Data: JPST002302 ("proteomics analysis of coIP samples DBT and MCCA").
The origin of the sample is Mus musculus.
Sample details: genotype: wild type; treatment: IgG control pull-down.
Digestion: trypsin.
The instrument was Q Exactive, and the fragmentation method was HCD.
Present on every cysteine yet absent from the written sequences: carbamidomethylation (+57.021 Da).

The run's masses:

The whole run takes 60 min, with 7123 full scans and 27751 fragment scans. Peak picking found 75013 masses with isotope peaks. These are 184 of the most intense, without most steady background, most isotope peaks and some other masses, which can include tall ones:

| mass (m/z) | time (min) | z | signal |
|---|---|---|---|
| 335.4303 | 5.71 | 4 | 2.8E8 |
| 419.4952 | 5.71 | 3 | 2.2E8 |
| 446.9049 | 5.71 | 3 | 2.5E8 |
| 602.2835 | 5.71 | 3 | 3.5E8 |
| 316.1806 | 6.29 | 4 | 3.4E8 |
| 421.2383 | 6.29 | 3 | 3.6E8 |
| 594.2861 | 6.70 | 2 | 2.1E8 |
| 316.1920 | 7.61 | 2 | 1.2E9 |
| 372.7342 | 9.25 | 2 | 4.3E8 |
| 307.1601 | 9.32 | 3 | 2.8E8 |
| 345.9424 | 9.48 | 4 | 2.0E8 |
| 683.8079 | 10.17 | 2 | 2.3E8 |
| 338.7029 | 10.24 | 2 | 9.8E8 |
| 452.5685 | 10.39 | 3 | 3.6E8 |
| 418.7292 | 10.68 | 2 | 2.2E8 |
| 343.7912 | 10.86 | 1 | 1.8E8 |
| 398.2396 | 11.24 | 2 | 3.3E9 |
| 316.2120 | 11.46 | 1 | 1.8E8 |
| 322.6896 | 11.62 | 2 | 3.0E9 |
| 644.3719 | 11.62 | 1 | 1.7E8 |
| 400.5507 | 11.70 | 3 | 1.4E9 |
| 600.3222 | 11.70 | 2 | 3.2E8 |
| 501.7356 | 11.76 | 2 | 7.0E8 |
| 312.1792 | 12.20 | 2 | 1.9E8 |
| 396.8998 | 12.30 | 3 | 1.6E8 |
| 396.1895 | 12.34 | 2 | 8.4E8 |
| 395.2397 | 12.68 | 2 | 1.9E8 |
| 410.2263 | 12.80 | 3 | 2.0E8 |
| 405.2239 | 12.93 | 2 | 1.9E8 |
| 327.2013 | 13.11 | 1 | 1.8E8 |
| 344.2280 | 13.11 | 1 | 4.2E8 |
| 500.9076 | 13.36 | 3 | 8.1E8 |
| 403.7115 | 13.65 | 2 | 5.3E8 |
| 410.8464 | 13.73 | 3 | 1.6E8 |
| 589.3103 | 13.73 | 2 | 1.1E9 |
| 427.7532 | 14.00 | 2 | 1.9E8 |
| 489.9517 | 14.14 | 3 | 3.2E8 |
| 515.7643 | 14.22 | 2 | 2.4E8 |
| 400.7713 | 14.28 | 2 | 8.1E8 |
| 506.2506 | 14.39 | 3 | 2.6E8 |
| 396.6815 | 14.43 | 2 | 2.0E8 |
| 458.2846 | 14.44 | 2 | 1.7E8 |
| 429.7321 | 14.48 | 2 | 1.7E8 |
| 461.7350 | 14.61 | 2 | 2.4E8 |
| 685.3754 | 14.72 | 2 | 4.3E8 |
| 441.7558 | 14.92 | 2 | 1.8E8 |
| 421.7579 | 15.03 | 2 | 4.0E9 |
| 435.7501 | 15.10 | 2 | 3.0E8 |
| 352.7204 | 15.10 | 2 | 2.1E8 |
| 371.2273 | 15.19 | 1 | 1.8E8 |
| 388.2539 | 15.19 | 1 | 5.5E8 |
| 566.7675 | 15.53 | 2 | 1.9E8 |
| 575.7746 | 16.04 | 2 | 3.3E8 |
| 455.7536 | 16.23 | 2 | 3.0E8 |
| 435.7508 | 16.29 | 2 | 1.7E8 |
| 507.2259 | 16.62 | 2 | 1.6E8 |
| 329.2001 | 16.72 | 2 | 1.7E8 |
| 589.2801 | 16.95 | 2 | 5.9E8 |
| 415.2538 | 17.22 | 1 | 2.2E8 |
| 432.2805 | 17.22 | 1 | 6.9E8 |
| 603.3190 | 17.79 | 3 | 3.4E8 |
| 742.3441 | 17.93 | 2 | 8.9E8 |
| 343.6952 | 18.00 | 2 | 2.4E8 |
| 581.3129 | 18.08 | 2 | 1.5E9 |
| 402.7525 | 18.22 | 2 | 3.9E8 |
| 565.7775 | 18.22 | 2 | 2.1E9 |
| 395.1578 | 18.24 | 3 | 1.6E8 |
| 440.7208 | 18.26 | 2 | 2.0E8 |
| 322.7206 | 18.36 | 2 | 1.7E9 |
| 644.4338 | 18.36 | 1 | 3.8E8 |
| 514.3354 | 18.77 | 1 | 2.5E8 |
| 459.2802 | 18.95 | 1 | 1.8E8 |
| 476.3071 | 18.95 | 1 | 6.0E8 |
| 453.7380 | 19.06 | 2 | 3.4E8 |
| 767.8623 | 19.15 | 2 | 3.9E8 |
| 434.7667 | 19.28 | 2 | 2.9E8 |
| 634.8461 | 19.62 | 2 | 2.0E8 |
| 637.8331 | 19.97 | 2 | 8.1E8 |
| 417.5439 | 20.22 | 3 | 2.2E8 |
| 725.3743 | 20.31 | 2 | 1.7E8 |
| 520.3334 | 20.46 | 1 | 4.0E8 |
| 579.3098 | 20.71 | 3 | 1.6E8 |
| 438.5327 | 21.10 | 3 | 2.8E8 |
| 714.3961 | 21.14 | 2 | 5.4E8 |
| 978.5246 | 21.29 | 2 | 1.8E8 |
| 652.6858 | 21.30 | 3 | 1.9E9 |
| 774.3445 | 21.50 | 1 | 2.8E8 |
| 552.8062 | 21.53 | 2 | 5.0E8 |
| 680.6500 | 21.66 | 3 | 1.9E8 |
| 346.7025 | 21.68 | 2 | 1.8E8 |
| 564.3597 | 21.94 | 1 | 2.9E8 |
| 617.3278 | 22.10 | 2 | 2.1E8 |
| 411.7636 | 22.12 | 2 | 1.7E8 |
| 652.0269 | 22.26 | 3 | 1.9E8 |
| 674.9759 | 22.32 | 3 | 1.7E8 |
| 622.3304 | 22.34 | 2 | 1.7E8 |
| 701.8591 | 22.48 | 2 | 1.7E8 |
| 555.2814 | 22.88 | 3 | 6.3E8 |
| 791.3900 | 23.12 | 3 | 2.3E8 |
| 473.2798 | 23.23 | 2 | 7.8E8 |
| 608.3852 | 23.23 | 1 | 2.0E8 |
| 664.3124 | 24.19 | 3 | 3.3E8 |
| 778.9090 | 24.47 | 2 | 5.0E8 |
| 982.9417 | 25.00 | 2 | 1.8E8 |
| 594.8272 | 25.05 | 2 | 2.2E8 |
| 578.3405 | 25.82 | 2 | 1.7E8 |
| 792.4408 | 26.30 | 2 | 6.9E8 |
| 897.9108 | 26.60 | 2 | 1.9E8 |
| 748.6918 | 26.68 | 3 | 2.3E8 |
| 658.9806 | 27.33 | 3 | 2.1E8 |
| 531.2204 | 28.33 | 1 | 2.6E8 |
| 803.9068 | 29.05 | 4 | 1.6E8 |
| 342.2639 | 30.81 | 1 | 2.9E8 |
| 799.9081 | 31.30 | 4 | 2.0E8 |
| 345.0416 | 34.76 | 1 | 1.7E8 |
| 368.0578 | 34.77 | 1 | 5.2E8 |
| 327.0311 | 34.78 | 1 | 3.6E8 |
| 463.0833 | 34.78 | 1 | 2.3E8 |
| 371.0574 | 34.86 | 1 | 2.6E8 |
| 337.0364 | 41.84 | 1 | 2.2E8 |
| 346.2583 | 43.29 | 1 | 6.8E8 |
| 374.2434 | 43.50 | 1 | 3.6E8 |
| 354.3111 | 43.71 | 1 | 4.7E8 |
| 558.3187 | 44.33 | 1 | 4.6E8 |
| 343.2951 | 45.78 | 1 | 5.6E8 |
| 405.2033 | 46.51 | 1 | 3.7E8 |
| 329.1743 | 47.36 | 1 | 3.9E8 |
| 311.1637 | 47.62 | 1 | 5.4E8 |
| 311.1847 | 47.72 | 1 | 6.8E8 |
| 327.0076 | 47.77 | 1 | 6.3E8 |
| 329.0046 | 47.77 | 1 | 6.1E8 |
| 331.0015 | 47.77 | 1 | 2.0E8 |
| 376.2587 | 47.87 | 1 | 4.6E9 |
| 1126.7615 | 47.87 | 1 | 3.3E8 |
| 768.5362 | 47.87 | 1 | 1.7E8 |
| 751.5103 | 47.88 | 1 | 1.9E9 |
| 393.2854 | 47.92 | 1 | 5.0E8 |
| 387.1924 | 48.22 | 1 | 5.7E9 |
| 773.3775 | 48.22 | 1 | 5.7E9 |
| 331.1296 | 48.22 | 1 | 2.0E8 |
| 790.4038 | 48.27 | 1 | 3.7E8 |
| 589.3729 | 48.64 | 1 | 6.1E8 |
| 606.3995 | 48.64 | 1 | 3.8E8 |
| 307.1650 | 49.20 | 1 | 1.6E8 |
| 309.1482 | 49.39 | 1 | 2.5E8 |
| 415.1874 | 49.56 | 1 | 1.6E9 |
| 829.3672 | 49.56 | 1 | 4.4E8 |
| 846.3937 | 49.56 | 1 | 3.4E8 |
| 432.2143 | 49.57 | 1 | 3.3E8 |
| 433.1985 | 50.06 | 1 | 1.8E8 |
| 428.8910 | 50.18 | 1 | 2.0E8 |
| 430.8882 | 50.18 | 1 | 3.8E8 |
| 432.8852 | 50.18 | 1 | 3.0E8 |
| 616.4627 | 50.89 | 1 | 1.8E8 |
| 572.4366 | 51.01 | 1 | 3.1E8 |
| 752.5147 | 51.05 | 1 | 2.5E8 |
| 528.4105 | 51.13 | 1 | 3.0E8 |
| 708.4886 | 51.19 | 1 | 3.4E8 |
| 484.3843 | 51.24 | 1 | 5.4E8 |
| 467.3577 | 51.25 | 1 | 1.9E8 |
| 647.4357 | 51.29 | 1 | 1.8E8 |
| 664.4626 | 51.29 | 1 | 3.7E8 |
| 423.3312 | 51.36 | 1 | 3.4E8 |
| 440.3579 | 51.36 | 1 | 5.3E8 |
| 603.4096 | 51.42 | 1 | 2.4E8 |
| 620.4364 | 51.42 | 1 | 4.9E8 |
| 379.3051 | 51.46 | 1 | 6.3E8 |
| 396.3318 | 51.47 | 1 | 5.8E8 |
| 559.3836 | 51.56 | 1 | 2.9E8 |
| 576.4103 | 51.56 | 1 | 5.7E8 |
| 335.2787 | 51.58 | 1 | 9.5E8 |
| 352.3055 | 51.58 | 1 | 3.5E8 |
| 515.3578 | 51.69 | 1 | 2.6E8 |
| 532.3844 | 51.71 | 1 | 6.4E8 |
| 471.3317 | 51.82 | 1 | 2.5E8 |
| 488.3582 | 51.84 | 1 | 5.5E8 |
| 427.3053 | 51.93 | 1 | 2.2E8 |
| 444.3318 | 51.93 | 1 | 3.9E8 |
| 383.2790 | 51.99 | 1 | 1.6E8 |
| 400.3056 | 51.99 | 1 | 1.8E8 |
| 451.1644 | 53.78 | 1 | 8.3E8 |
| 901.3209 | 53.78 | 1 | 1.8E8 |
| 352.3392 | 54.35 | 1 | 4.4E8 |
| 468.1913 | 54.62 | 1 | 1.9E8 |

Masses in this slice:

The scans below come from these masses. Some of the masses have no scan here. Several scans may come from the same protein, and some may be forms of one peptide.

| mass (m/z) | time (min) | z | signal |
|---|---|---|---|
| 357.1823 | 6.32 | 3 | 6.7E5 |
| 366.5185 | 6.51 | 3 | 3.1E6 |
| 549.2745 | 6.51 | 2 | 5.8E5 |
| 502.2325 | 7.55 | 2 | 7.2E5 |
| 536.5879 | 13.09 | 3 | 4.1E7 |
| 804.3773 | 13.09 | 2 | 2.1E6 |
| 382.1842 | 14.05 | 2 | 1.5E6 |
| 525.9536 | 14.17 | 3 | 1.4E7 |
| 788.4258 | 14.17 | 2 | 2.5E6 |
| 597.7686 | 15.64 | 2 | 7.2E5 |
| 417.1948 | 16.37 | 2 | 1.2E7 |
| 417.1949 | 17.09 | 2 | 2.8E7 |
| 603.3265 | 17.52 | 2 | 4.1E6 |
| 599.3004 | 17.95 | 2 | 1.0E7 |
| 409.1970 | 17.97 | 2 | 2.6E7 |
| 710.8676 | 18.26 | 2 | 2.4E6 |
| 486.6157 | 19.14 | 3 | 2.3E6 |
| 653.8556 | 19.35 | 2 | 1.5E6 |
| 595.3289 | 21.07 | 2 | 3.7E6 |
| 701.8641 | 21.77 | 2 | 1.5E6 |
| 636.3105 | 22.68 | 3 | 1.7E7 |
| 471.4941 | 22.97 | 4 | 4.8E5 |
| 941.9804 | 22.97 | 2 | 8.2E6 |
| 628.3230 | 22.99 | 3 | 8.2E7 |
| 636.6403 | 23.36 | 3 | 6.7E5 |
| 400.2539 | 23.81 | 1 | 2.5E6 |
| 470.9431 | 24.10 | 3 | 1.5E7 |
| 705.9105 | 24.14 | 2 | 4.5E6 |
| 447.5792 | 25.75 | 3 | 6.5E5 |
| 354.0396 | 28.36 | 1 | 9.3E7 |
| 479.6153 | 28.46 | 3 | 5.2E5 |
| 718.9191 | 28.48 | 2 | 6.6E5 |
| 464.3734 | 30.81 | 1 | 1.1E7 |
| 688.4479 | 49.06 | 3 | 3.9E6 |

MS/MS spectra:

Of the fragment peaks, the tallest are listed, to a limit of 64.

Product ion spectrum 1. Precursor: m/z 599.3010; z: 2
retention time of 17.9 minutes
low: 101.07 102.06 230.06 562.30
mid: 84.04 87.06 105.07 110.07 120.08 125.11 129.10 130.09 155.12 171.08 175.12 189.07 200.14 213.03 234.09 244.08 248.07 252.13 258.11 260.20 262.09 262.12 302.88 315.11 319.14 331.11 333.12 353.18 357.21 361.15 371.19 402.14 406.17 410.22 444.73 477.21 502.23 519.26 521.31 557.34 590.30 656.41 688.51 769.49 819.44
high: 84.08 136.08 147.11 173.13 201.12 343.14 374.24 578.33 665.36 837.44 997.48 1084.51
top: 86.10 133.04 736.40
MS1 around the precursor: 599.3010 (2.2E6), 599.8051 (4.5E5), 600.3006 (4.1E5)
Top hit: LSCTASGFNIK (very strong, 99%)
Peak annotations: 84.08: immonium K-NH3, 86.10: immonium L/I, 87.06: immonium N, 120.08: immonium F, 129.10: y1-H2O, 130.09: y1-NH3, 133.04: immonium C(cam), 147.11: y1, 173.13: a2, 201.12: b2, 230.06: internal-SC-H2O, 234.09: internal-CT-CO, 244.08: internal-CT-H2O, 248.07: internal-SC, 260.20: y2, 262.09: internal-CT, 262.12: internal-FN, 315.11: internal-CTA-H2O, 319.14: internal-GFN, 333.12: internal-CTA, 343.14: b3-H2O, 357.21: y3-NH3, 361.15: b3, 374.24: y3, 406.17: internal-SGFN, 410.22: y8-H2O^2, 521.31: y4, 578.33: y5, 590.30: precursor-H2O^2, 665.36: y6, 736.40: y7, 819.44: y8-H2O, 837.44: y8, 997.48: y9, 1084.51: y10

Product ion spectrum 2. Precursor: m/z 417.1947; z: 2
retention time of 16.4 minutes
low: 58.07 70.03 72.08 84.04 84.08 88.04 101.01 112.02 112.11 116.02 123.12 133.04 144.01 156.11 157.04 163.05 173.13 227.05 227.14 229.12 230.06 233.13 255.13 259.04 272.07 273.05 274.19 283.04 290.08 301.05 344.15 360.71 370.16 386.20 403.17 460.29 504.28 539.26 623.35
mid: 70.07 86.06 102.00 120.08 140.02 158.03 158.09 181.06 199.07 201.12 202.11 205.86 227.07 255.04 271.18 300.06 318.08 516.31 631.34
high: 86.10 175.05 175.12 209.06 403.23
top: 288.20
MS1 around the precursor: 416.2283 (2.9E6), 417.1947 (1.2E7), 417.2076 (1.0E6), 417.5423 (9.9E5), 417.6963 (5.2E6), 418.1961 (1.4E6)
Top hit: [Acetyl]-DAMADIR (strong, 85%)
Peak annotations: 86.10: immonium L/I, 88.04: immonium D, 158.09: y1-NH3, 175.12: y1, 201.12: internal-DI-CO, 229.12: internal-DI, 271.18: y2-NH3, 288.20: y2, 386.20: y3-NH3, 403.23: y3

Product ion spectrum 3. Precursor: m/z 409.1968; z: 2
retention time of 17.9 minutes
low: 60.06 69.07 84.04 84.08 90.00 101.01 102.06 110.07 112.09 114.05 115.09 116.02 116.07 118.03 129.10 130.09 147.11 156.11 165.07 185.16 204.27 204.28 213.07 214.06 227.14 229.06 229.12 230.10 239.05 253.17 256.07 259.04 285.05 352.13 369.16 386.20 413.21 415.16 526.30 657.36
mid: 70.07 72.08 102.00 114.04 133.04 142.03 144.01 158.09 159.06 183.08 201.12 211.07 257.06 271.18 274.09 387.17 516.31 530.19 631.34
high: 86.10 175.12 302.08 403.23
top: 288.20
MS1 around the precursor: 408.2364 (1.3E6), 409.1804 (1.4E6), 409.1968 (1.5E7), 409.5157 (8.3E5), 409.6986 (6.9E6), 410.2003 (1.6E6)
Relative to scan 2, this peptide measures about 16.00 Da lighter. The peaks in common include that scan's y1, y2 and y3.
Top hit: [Delta:H(2)C(2)]-DAMADIR (strong, 85%)
Peak annotations: 86.10: immonium L/I, 112.09: immonium R-NH3, 114.05: a1, 158.09: y1-NH3, 175.12: y1, 201.12: internal-DI-CO, 229.12: internal-DI, 271.18: y2-NH3, 288.20: y2, 386.20: y3-NH3, 387.17: a4, 403.23: y3, 415.16: b4, 530.19: b5

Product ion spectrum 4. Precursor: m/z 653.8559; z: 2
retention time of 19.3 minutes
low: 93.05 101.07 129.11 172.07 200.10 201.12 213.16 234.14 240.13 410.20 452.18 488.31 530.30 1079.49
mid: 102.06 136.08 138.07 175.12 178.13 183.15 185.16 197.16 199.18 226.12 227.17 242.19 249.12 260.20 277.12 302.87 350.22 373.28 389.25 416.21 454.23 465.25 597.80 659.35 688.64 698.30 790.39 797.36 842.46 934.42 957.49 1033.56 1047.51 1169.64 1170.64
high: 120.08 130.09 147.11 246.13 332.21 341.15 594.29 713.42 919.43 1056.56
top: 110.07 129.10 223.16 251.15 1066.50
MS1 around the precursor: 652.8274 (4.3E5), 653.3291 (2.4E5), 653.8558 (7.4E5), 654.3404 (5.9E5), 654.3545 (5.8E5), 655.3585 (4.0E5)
Top hit: not identified

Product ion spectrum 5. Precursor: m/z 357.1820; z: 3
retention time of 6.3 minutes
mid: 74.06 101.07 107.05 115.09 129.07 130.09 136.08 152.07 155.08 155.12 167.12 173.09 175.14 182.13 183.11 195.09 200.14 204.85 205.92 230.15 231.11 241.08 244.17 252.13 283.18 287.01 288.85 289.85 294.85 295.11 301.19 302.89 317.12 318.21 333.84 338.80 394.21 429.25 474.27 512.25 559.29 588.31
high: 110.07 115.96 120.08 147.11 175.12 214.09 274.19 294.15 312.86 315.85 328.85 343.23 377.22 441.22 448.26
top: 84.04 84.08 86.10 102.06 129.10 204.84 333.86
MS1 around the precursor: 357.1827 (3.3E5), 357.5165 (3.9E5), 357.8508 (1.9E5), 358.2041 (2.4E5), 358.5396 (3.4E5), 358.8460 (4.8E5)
Top hit: KATQEAFM[Oxidation]K (very strong, 99%)
Peak annotations: 74.06: y1^2, 84.04: immonium E-H2O, 84.08: immonium K-NH3, 101.07: immonium Q, 102.06: immonium E, 120.08: immonium F, 129.10: y1-H2O, 130.09: y1-NH3, 147.11: y1, 182.13: b2-H2O, 183.11: b2-NH3, 200.14: b2, 230.15: y2-CH4SO, 283.18: b3-H2O, 294.15: y2, 301.19: b3, 377.22: y3-CH4SO, 429.25: b4, 441.22: y3, 448.26: y4-CH4SO, 512.25: y4

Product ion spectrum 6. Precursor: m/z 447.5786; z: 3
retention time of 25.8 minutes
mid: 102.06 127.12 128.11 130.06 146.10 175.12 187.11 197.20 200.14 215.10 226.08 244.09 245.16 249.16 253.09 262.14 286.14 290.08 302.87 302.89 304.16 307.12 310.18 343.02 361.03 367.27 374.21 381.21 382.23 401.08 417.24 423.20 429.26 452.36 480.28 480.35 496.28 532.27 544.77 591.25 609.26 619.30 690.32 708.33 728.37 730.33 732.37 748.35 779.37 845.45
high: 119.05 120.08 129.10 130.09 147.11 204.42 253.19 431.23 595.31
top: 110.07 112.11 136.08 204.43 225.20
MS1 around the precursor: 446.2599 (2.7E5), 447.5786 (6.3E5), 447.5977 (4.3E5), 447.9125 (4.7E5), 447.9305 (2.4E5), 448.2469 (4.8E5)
Top hit: [Delta:H(2)C(2)]-IIENLHDVAYK (strong, 85%)
Peak annotations: 102.06: immonium E, 110.07: immonium H, 112.11: a1, 129.10: y1-H2O, 130.09: y1-NH3, 136.08: immonium Y, 147.11: y1, 187.11: internal-DV-CO, 215.10: internal-DV, 225.20: a2, 226.08: internal-EN-H2O, 244.09: internal-EN, 253.09: internal-HD, 253.19: b2, 286.14: internal-DVA, 310.18: y2, 381.21: y3, 382.23: b3, 423.20: internal-HDVA, 431.23: b7^2, 480.28: y4, 496.28: b4, 544.77: y9^2, 595.31: y5, 732.37: y6, 845.45: y7

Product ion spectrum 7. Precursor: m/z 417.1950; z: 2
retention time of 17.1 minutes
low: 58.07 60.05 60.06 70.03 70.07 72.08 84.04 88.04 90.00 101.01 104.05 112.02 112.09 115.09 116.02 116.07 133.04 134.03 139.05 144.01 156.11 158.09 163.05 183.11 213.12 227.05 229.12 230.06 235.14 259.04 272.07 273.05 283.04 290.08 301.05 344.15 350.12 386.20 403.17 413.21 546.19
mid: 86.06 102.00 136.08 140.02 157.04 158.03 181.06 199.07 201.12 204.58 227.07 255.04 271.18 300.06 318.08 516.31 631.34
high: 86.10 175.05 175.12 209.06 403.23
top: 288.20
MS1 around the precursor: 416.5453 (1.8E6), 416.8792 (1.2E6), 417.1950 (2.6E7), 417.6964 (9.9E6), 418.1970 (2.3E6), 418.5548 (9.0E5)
The same precursor as scan 2. Shared peaks include scan 2's y1, y2 and y3.
Top hit: [Acetyl]-DAMADIR (strong, 85%)
Peak annotations: 86.10: immonium L/I, 88.04: immonium D, 104.05: immonium M, 112.09: immonium R-NH3, 158.09: y1-NH3, 175.12: y1, 201.12: internal-DI-CO, 229.12: internal-DI, 271.18: y2-NH3, 288.20: y2, 386.20: y3-NH3, 403.23: y3, 546.19: b5

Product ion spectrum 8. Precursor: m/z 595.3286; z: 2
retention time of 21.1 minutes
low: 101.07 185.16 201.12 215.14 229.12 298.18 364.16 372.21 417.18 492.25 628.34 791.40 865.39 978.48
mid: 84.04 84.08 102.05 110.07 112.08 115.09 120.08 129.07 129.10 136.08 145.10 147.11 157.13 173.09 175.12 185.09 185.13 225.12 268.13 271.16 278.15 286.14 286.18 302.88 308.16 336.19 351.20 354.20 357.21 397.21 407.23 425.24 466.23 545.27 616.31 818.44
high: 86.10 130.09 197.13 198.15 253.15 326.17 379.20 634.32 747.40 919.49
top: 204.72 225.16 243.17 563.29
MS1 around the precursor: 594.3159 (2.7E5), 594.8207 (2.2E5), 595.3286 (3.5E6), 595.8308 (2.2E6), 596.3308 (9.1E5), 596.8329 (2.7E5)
Top hit: EIVTLAPSTMK (very strong, 98%)
Peak annotations: 84.04: immonium E-H2O, 84.08: immonium K-NH3, 86.10: immonium L/I, 102.05: a1, 129.10: y1-H2O, 130.09: y1-NH3, 147.11: y1, 215.14: a2, 225.12: b2-H2O, 268.13: internal-PST-H2O, 278.15: y2, 286.14: internal-PST, 286.18: internal-TLA, 379.20: y3, 417.18: internal-PSTM, 425.24: b4-H2O, 466.23: y4, 545.27: y5-H2O, 563.29: y5, 616.31: y6-H2O, 634.32: y6, 747.40: y7

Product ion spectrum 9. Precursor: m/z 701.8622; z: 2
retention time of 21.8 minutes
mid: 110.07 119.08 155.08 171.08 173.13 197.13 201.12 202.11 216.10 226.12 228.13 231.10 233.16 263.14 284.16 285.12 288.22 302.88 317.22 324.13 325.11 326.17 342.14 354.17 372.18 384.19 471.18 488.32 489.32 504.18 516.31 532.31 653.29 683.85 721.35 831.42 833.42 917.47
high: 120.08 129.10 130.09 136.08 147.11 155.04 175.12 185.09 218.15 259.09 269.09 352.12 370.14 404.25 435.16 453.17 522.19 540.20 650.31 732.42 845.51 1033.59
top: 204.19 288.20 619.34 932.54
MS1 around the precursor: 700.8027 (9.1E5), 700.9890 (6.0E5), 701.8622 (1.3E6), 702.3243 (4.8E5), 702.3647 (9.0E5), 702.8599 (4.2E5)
Top hit: GN[Ammonia-loss]NTTSLLSQSVAK (weak, 55%) or GNN[Ammonia-loss]TTSLLSQSVAK (very weak, 20%)
Peak annotations for the first candidate: 129.10: y1-H2O, 130.09: y1-NH3, 147.11: y1, 155.04: b2, 201.12: y2-NH3, 216.10: internal-NT, 218.15: y2, 269.09: b3, 317.22: y3, 342.14: a4, 352.12: b4-H2O, 370.14: b4, 404.25: y4, 453.17: b5-H2O, 471.18: b5, 532.31: y5, 540.20: b6-H2O, 619.34: y6, 653.29: b7-H2O, 732.42: y7, 845.51: y8, 932.54: y9, 1033.59: y10

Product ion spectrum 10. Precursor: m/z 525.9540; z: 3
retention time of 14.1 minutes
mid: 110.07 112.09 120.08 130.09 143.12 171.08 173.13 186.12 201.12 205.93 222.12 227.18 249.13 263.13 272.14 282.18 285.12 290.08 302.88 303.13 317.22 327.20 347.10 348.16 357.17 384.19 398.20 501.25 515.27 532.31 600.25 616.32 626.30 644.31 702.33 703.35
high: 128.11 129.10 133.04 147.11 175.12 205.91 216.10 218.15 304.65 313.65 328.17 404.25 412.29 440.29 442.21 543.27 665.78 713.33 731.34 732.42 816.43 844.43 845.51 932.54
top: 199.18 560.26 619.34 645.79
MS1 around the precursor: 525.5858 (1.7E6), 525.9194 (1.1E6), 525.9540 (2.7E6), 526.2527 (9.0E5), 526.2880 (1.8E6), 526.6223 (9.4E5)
Top hit: RGNNTTSLLSQSVAK (very strong, 99%)
Peak annotations: 112.09: immonium R-NH3, 129.10: y1-H2O, 130.09: y1-NH3, 147.11: y1, 199.18: internal-LL-CO, 201.12: y2-NH3, 216.10: internal-NT, 218.15: y2, 227.18: internal-LL, 263.13: b5-H2O^2, 272.14: b5^2, 285.12: internal-SQS-H2O, 303.13: internal-SQS, 313.65: b6-H2O^2, 317.22: y3, 328.17: b3, 357.17: b7-H2O^2, 404.25: y4, 442.21: b4, 532.31: y5, 616.32: a6, 619.34: y6, 626.30: b6-H2O, 644.31: b6, 703.35: a7, 713.33: b7-H2O, 731.34: b7, 732.42: y7, 816.43: a8, 844.43: b8, 845.51: y8, 932.54: y9

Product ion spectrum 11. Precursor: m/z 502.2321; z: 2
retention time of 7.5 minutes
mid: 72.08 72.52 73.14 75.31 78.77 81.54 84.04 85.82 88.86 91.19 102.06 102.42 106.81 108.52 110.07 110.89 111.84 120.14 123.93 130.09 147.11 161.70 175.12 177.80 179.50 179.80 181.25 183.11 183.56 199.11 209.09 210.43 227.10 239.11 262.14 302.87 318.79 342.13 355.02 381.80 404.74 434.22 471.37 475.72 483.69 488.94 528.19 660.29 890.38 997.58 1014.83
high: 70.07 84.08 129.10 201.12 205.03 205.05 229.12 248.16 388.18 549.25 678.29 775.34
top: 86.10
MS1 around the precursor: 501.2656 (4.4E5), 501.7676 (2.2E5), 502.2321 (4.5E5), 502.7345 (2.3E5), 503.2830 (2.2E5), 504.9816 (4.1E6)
Top hit: IDPEDGETK (very strong, 99%)
Peak annotations: 70.07: immonium P, 84.04: immonium E-H2O, 84.08: immonium K-NH3, 86.10: immonium L/I, 102.06: immonium E, 129.10: y1-H2O, 130.09: y1-NH3, 147.11: y1, 199.11: internal-PE-CO, 201.12: a2, 209.09: internal-PE-H2O, 227.10: internal-PE, 229.12: b2, 248.16: y2, 342.13: internal-DPE, 388.18: y7^2, 434.22: y4, 528.19: internal-PEDGE, 549.25: y5, 660.29: y6-H2O, 678.29: y6, 775.34: y7, 890.38: y8

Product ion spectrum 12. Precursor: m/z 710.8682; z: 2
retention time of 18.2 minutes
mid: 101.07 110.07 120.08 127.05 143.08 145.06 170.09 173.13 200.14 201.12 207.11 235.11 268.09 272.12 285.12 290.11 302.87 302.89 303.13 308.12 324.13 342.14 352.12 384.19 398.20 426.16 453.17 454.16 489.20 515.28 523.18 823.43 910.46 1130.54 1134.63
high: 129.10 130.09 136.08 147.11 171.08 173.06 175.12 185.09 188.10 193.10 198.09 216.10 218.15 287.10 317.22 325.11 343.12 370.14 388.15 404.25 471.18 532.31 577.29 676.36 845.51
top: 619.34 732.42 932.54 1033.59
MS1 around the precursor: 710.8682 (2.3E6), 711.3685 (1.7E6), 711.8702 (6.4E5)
Relative to scan 10, this peptide measures about 155.12 Da lighter. Shared peaks include scan 10's y2, y3, y4, y5, y6, y7, y8 and y9. Moved by the same mass: scan 10's b3 to 173.06 (b2 here), b4 to 287.10 (b3 here), b6 to 489.20 (b5 here).
Top hit: GN[Deamidated]NTTSLLSQSVAK (very strong, 98%)
Peak annotations: 101.07: immonium Q, 129.10: y1-H2O, 130.09: y1-NH3, 145.06: a2, 147.11: y1, 173.06: b2, 188.10: internal-NT-CO, 198.09: internal-NT-H2O, 200.14: y2-H2O, 201.12: y2-NH3, 216.10: internal-NT, 218.15: y2, 285.12: internal-SQS-H2O, 287.10: b3, 303.13: internal-SQS, 317.22: y3, 370.14: b4-H2O, 388.15: b4, 404.25: y4, 471.18: b5-H2O, 489.20: b5, 515.28: y5-NH3, 532.31: y5, 619.34: y6, 732.42: y7, 845.51: y8, 932.54: y9, 1033.59: y10, 1134.63: y11

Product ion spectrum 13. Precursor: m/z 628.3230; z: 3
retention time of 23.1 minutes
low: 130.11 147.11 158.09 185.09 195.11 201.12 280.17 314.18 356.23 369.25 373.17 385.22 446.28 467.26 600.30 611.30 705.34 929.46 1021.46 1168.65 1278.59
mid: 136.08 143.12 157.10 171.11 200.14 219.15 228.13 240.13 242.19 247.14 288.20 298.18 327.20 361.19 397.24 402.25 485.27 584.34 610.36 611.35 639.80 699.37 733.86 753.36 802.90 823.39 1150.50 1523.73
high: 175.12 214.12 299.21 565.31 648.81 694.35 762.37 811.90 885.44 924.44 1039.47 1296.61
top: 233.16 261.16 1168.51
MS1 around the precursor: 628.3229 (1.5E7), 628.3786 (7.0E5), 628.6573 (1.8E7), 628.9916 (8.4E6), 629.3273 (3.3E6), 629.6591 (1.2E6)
Top hit: IFVGGIKEDTEEYNLR (very strong, 99%)
Peak annotations: 136.08: immonium Y, 143.12: internal-GI-CO, 157.10: internal-VG, 158.09: y1-NH3, 171.11: internal-GI, 175.12: y1, 200.14: internal-NL-CO, 214.12: internal-VGG, 219.15: internal-FV-CO, 228.13: internal-NL, 233.16: a2, 242.19: internal-IK, 247.14: internal-FV, 261.16: b2, 288.20: y2, 299.21: internal-GIK, 327.20: internal-VGGI, 356.23: internal-GGIK, 361.19: internal-FVGG, 373.17: internal-KED, 385.22: y3-NH3, 402.25: y3, 565.31: y4, 639.80: y10-H2O^2, 648.81: y10^2, 694.35: y5, 733.86: y12^2, 753.36: y13-H2O^2, 762.37: y13^2, 802.90: y14-H2O^2, 811.90: y14^2, 823.39: y6, 885.44: y15^2, 924.44: y7, 1021.46: y8-H2O, 1039.47: y8, 1150.50: y9-H2O, 1168.51: y9, 1278.59: y10-H2O, 1296.61: y10, 1523.73: y13

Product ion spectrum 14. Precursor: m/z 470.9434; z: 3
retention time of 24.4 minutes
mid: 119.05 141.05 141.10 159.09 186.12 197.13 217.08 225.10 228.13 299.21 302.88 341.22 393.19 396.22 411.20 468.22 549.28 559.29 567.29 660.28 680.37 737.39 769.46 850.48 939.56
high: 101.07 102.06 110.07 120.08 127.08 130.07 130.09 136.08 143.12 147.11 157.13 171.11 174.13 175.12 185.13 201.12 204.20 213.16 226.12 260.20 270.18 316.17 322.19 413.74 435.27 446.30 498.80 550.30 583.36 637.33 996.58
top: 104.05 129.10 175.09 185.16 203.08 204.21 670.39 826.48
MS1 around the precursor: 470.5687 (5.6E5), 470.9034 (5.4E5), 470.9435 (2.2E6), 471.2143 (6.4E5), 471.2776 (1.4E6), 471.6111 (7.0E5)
Top hit: MALVGLGVSHSVLK (very strong, 99%)
Peak annotations: 104.05: immonium M, 110.07: immonium H, 129.10: y1-H2O, 130.09: y1-NH3, 147.11: y1, 175.09: a2, 203.08: b2, 228.13: internal-GLG, 260.20: y2, 270.18: internal-LVG, 316.17: b3, 341.22: internal-ALVG, 411.20: internal-VSHS, 413.74: y8^2, 446.30: y4, 498.80: y10^2, 583.36: y5, 670.39: y6, 769.46: y7, 826.48: y8, 939.56: y9, 996.58: y10

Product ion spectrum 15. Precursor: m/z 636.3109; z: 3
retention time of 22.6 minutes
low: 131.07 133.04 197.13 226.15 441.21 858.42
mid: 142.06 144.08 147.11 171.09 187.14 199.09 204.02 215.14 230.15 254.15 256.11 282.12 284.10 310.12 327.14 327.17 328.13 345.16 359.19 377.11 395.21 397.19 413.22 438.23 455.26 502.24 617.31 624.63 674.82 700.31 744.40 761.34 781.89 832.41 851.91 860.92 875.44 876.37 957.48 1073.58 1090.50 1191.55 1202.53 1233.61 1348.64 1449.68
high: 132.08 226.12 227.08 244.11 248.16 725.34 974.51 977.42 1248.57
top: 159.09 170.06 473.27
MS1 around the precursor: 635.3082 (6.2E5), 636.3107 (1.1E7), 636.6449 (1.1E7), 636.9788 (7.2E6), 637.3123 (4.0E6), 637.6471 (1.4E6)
Top hit: WGTLTDCVVMRDPQTK (very strong, 99%)
Peak annotations: 133.04: immonium C(cam), 147.11: y1, 159.09: immonium W, 187.14: internal-TL-CO, 197.13: internal-TL-H2O, 215.14: internal-TL, 226.12: internal-PQ, 230.15: y2-H2O, 244.11: b2, 248.16: y2, 327.14: b3-H2O, 327.17: internal-PQT, 345.16: b3, 359.19: y3-NH3, 377.11: internal-TDC, 455.26: y4-H2O, 473.27: y4, 502.24: internal-VMRD, 617.31: y10^2, 674.82: y11^2, 725.34: y12^2, 744.40: y6, 781.89: y13^2, 832.41: y14^2, 851.91: y15-H2O^2, 858.42: y7-NH3, 860.92: y15^2, 875.44: y7, 957.48: y8-NH3, 974.51: y8, 1073.58: y9, 1233.61: y10, 1348.64: y11, 1449.68: y12

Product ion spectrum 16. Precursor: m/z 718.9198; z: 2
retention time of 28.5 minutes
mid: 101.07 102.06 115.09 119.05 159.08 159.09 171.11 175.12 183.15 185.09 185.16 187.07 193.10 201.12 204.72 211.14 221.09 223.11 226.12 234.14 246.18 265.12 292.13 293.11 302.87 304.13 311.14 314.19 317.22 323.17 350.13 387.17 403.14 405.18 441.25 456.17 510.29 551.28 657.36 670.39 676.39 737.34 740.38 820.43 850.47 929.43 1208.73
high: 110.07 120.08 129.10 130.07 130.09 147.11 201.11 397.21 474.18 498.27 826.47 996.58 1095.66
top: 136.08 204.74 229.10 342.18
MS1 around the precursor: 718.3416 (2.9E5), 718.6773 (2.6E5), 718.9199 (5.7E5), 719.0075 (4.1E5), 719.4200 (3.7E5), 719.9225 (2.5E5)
Compared with scan 14, the neutral mass is about 26.02 Da heavier. Recurring here: scan 14's y1, y6, y8 and y10. Shifted by that mass: that scan's b2 to 229.10, b3 to 342.18.
Top hit: [Delta:H(2)C(2)]-MALVGLGVSHSVLK (strong, 85%)
Peak annotations: 110.07: immonium H, 129.10: y1-H2O, 130.07: a1, 130.09: y1-NH3, 147.11: y1, 201.11: a2, 229.10: b2, 314.19: a3, 342.18: b3, 441.25: b4, 498.27: b5, 670.39: y6, 826.47: y8, 996.58: y10, 1095.66: y11, 1208.73: y12

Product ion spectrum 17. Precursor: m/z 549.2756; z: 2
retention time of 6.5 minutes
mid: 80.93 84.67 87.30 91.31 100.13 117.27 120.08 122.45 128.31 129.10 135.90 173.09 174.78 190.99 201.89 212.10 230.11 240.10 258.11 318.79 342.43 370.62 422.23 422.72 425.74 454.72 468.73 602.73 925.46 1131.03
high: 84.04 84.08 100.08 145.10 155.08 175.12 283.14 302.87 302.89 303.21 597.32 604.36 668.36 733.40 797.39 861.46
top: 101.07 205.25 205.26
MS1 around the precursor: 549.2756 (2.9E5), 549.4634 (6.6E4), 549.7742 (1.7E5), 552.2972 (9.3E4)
Top hit: ATQEAFM[Oxidation]KR (very strong, 99%)
Peak annotations: 84.04: immonium E-H2O, 84.08: immonium K-NH3, 101.07: immonium Q, 120.08: immonium F, 145.10: a2, 155.08: b2-H2O, 173.09: b2, 175.12: y1, 283.14: b3-H2O, 303.21: y2, 454.72: y7-NH3^2, 597.32: y4, 604.36: y5-CH4SO, 668.36: y5, 733.40: y6-CH4SO, 797.39: y6, 861.46: y7-CH4SO, 925.46: y7

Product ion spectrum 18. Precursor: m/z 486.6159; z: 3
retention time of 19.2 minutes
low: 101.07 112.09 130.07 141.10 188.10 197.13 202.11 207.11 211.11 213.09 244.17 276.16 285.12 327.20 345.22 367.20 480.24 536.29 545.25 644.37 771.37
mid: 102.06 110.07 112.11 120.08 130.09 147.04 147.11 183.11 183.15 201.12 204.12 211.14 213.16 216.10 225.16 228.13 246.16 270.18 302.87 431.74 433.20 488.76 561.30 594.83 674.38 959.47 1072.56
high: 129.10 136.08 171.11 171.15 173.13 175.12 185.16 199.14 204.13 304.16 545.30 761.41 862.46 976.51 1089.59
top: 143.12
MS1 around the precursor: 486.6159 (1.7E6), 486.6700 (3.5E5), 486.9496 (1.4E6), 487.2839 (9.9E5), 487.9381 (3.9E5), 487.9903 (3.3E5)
Top hit: GIVVLNTSLKEER (very strong, 99%)
Peak annotations: 102.06: immonium E, 112.09: immonium R-NH3, 143.12: a2, 171.11: b2, 171.15: internal-VV-CO, 173.13: internal-SL-CO, 175.12: y1, 183.11: internal-SL-H2O, 185.16: internal-IV-CO, 188.10: internal-NT-CO, 199.14: internal-VV, 201.12: internal-SL, 213.16: internal-IV, 216.10: internal-NT, 228.13: internal-LN, 270.18: b3, 304.16: y2, 327.20: internal-VLN, 431.74: y7^2, 433.20: y3, 480.24: y8-NH3^2, 488.76: y8^2, 536.29: y9-H2O^2, 545.30: y9^2, 561.30: y4, 594.83: y10^2, 644.37: y11^2, 674.38: y5, 761.41: y6, 862.46: y7, 959.47: y8-NH3, 976.51: y8, 1072.56: y9-NH3, 1089.59: y9

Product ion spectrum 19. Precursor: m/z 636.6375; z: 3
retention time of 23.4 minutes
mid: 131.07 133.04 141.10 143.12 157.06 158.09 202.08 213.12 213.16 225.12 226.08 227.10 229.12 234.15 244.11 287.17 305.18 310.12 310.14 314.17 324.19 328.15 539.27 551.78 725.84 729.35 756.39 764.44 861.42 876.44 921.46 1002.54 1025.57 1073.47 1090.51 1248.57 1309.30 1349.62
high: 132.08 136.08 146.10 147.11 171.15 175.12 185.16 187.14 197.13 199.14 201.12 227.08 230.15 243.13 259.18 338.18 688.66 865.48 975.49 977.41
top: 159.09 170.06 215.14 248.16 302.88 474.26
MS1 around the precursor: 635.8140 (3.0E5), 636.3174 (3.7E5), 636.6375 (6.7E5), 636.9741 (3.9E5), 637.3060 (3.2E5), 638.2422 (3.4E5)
Relative to scan 15, the neutral mass is about 0.98 Da heavier. Shared peaks include scan 15's b2, y1 and y2. Shifted by that mass, divided by the ion's charge: scan 15's y4 to 474.26, y8 to 975.49, y11 to 1349.62, y12^2 to 725.84, y15^2 to 861.42.
Top hit: WGTLTDCVVMRDPQ[Deamidated]TK (very strong, 98%)
Peak annotations: 133.04: immonium C(cam), 147.11: y1, 159.09: immonium W, 229.12: y4-NH3^2, 230.15: y2-H2O, 244.11: b2, 248.16: y2, 310.14: internal-PQ[Deamidated]T-H2O, 328.15: internal-PQ[Deamidated]T, 474.26: y4, 725.84: y12^2, 861.42: y15^2, 975.49: y8, 1349.62: y11

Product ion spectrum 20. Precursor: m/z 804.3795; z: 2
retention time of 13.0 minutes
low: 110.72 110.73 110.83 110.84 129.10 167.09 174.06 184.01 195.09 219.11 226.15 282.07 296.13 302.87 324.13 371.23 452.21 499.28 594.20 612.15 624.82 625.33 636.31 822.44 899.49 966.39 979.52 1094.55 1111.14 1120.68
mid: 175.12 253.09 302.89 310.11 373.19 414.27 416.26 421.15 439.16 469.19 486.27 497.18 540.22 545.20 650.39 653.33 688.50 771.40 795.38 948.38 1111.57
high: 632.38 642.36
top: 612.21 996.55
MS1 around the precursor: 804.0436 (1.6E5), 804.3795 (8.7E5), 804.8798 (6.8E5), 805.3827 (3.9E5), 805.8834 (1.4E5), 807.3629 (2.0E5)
Top hit: [Acetyl]-MEGHDPKEPEQLR (very strong, 99%)
Peak annotations: 167.09: internal-GH-CO, 174.06: b1, 175.12: y1, 195.09: internal-GH, 226.15: internal-PK, 253.09: internal-HD, 310.11: internal-GHD, 324.13: internal-EGH, 416.26: y3, 439.16: internal-EGHD, 469.19: a4, 497.18: b4, 594.20: b5-H2O, 612.21: b5, 624.82: y10^2, 625.33: y5-NH3, 642.36: y5, 653.33: y11^2, 771.40: y6, 795.38: precursor-H2O^2, 899.49: y7, 948.38: b8-H2O, 966.39: b8, 979.52: y8-NH3, 996.55: y8, 1094.55: y9-NH3, 1111.57: y9

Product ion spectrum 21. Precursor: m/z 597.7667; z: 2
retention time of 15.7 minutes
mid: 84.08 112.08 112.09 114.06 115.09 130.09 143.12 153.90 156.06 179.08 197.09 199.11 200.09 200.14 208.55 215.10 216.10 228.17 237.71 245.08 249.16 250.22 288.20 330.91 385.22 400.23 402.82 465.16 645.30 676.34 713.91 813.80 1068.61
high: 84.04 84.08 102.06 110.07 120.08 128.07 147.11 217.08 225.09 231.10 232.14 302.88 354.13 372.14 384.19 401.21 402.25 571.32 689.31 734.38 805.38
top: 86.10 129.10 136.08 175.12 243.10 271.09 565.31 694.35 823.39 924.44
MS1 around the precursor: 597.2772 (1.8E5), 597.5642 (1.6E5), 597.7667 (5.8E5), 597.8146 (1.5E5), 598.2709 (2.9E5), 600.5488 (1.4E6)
Compared with scan 13, this peptide measures about 688.43 Da lighter. Shared peaks include scan 13's y1, y2, y3, y4, y5, y6 and y7.
Top hit: [Delta:H(2)C(2)]-EDTEEYNLR (strong, 90%)
Peak annotations: 84.04: immonium E-H2O, 86.10: immonium L/I, 102.06: immonium E, 112.09: immonium R-NH3, 128.07: a1, 136.08: immonium Y, 156.06: b1, 175.12: y1, 217.08: internal-DT, 231.10: internal-TE, 243.10: a2, 271.09: b2, 288.20: y2, 354.13: b3-H2O, 372.14: b3, 385.22: y3-NH3, 402.25: y3, 565.31: y4, 676.34: y5-H2O, 694.35: y5, 805.38: y6-H2O, 823.39: y6, 924.44: y7

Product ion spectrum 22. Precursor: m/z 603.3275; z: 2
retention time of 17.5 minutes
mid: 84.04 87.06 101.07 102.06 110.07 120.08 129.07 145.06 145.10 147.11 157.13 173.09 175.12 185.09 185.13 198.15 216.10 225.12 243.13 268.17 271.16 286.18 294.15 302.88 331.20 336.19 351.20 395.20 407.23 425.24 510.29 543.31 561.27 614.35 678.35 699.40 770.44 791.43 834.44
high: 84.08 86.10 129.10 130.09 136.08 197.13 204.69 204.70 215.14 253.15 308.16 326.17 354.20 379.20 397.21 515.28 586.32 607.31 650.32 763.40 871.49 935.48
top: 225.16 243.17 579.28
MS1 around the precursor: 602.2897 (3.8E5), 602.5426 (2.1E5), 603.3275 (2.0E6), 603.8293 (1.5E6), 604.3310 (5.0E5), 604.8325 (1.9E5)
Against scan 8, the neutral mass is about 16.00 Da heavier. The peaks in common include scan 8's y1. Shifted by that mass: scan 8's y2 to 294.15, y3 to 395.20, y5 to 579.28, y6 to 650.32, y7 to 763.40.
Top hit: EIVTLAPSTM[Oxidation]K (very strong, 98%)
Peak annotations: 84.04: immonium E-H2O, 84.08: immonium K-NH3, 86.10: immonium L/I, 102.06: a1, 129.10: y1-H2O, 130.09: y1-NH3, 147.11: y1, 215.14: a2, 225.12: b2-H2O, 243.13: b2, 268.17: internal-TLA-H2O, 286.18: internal-TLA, 294.15: y2, 331.20: y3-CH4SO, 395.20: y3, 425.24: b4-H2O, 515.28: y5-CH4SO, 561.27: y5-H2O, 579.28: y5, 586.32: y6-CH4SO, 650.32: y6, 699.40: y7-CH4SO, 763.40: y7

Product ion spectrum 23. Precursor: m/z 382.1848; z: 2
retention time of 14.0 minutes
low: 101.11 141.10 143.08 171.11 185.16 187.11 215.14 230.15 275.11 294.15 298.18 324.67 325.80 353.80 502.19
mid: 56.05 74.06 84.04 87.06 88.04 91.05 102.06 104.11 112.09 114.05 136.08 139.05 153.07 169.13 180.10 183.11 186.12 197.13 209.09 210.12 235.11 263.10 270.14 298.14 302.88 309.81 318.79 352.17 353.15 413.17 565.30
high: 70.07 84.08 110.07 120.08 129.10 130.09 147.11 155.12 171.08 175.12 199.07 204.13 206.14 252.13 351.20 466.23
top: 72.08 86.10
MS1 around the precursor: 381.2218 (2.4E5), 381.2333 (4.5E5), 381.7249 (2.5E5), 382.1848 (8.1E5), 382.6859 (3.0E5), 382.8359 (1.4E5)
Top hit: [Delta:H(2)C(2)]-DGVDFGK (strong, 85%)
Peak annotations: 72.08: immonium V, 84.08: immonium K-NH3, 88.04: immonium D, 101.11: immonium K, 114.05: a1, 120.08: immonium F, 129.10: y1-H2O, 130.09: y1-NH3, 147.11: y1, 171.08: a2, 186.12: y2-H2O, 187.11: y2-NH3, 199.07: b2, 204.13: y2, 270.14: a3, 298.14: b3, 351.20: y3, 413.17: b4, 466.23: y4, 565.30: y5

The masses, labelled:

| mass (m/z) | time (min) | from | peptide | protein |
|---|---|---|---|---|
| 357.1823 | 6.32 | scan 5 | KATQEAFM[Oxidation]K | Aldob |
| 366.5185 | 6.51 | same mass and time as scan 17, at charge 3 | ATQEAFM[Oxidation]KR | Aldob |
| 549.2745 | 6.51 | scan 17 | ATQEAFM[Oxidation]KR | Aldob |
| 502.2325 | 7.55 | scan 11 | IDPEDGETK | Igh |
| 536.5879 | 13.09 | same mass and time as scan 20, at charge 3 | [Acetyl]-MEGHDPKEPEQLR | a variant or close relative of Hnrnpa3 |
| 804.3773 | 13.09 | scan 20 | [Acetyl]-MEGHDPKEPEQLR | a variant or close relative of Hnrnpa3 |
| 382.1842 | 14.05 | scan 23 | [Delta:H(2)C(2)]-DGVDFGK | Aldob |
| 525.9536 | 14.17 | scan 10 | RGNNTTSLLSQSVAK | Uqcrc2 |
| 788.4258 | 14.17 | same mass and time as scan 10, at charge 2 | RGNNTTSLLSQSVAK | Uqcrc2 |
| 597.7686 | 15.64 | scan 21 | [Delta:H(2)C(2)]-EDTEEYNLR | Hnrnpa3 |
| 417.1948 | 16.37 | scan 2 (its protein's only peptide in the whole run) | [Acetyl]-DAMADIR | Ccdc158 (rests on one peptide) |
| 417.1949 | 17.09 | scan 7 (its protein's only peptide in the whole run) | [Acetyl]-DAMADIR | Ccdc158 (rests on one peptide) |
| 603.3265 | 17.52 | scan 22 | EIVTLAPSTM[Oxidation]K | Actbl2 |
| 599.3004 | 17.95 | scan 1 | LSCTASGFNIK | Igh |
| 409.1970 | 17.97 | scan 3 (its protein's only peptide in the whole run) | [Delta:H(2)C(2)]-DAMADIR | Ccdc158 (rests on one peptide) |
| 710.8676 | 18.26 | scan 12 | GN[Deamidated]NTTSLLSQSVAK | Uqcrc2 |
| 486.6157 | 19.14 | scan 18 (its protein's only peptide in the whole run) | GIVVLNTSLKEER | Akr1c21 (rests on one peptide) |
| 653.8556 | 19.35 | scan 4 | no label | - |
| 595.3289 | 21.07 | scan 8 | EIVTLAPSTMK | Actbl2 |
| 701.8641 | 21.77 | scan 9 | GN[Ammonia-loss]NTTSLLSQSVAK (uncertain) | Uqcrc2, if the peptide is right |
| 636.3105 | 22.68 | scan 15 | WGTLTDCVVMRDPQTK | Hnrnpa3 |
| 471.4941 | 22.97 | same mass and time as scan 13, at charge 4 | IFVGGIKEDTEEYNLR | Hnrnpa3 |
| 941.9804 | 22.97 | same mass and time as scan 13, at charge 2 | IFVGGIKEDTEEYNLR | Hnrnpa3 |
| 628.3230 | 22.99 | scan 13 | IFVGGIKEDTEEYNLR | Hnrnpa3 |
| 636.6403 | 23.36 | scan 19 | WGTLTDCVVMRDPQ[Deamidated]TK | Hnrnpa3 |
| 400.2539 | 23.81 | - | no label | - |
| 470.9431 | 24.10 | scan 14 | MALVGLGVSHSVLK | Uqcrc2 |
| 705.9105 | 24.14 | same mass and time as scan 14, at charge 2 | MALVGLGVSHSVLK | Uqcrc2 |
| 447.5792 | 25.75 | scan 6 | [Delta:H(2)C(2)]-IIENLHDVAYK | Uqcrc2 |
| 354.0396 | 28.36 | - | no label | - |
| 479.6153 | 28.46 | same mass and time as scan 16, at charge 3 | [Delta:H(2)C(2)]-MALVGLGVSHSVLK | Uqcrc2 |
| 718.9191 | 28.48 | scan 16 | [Delta:H(2)C(2)]-MALVGLGVSHSVLK | Uqcrc2 |
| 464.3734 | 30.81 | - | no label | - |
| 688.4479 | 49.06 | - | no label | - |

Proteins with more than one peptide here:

- Scans 1 and 11: 2 peptides of Igh protein (Igh, Q505N9). These scans cover residues 39-49 and 70-78 of its 468 residues.
- Scans 5, 17 and 23: 3 peptides of Fructose-bisphosphate aldolase B (Aldob, Q91Y97). These scans cover residues 141-147 and 322-331 of its 364 residues.
- Scans 6, 10, 12, 14 and 16: 4 peptides of Cytochrome b-c1 complex subunit 2, mitochondrial (Uqcrc2, Q9DB77). These scans cover residues 173-183, 218-231 and 301-315 of its 453 residues. Scan 9 may belong here too.
- Scans 13, 15, 19, 20 and 21: 4 peptides of Heterogeneous nuclear ribonucleoprotein A3 (Hnrnpa3, Q8BG05) or of its close relatives.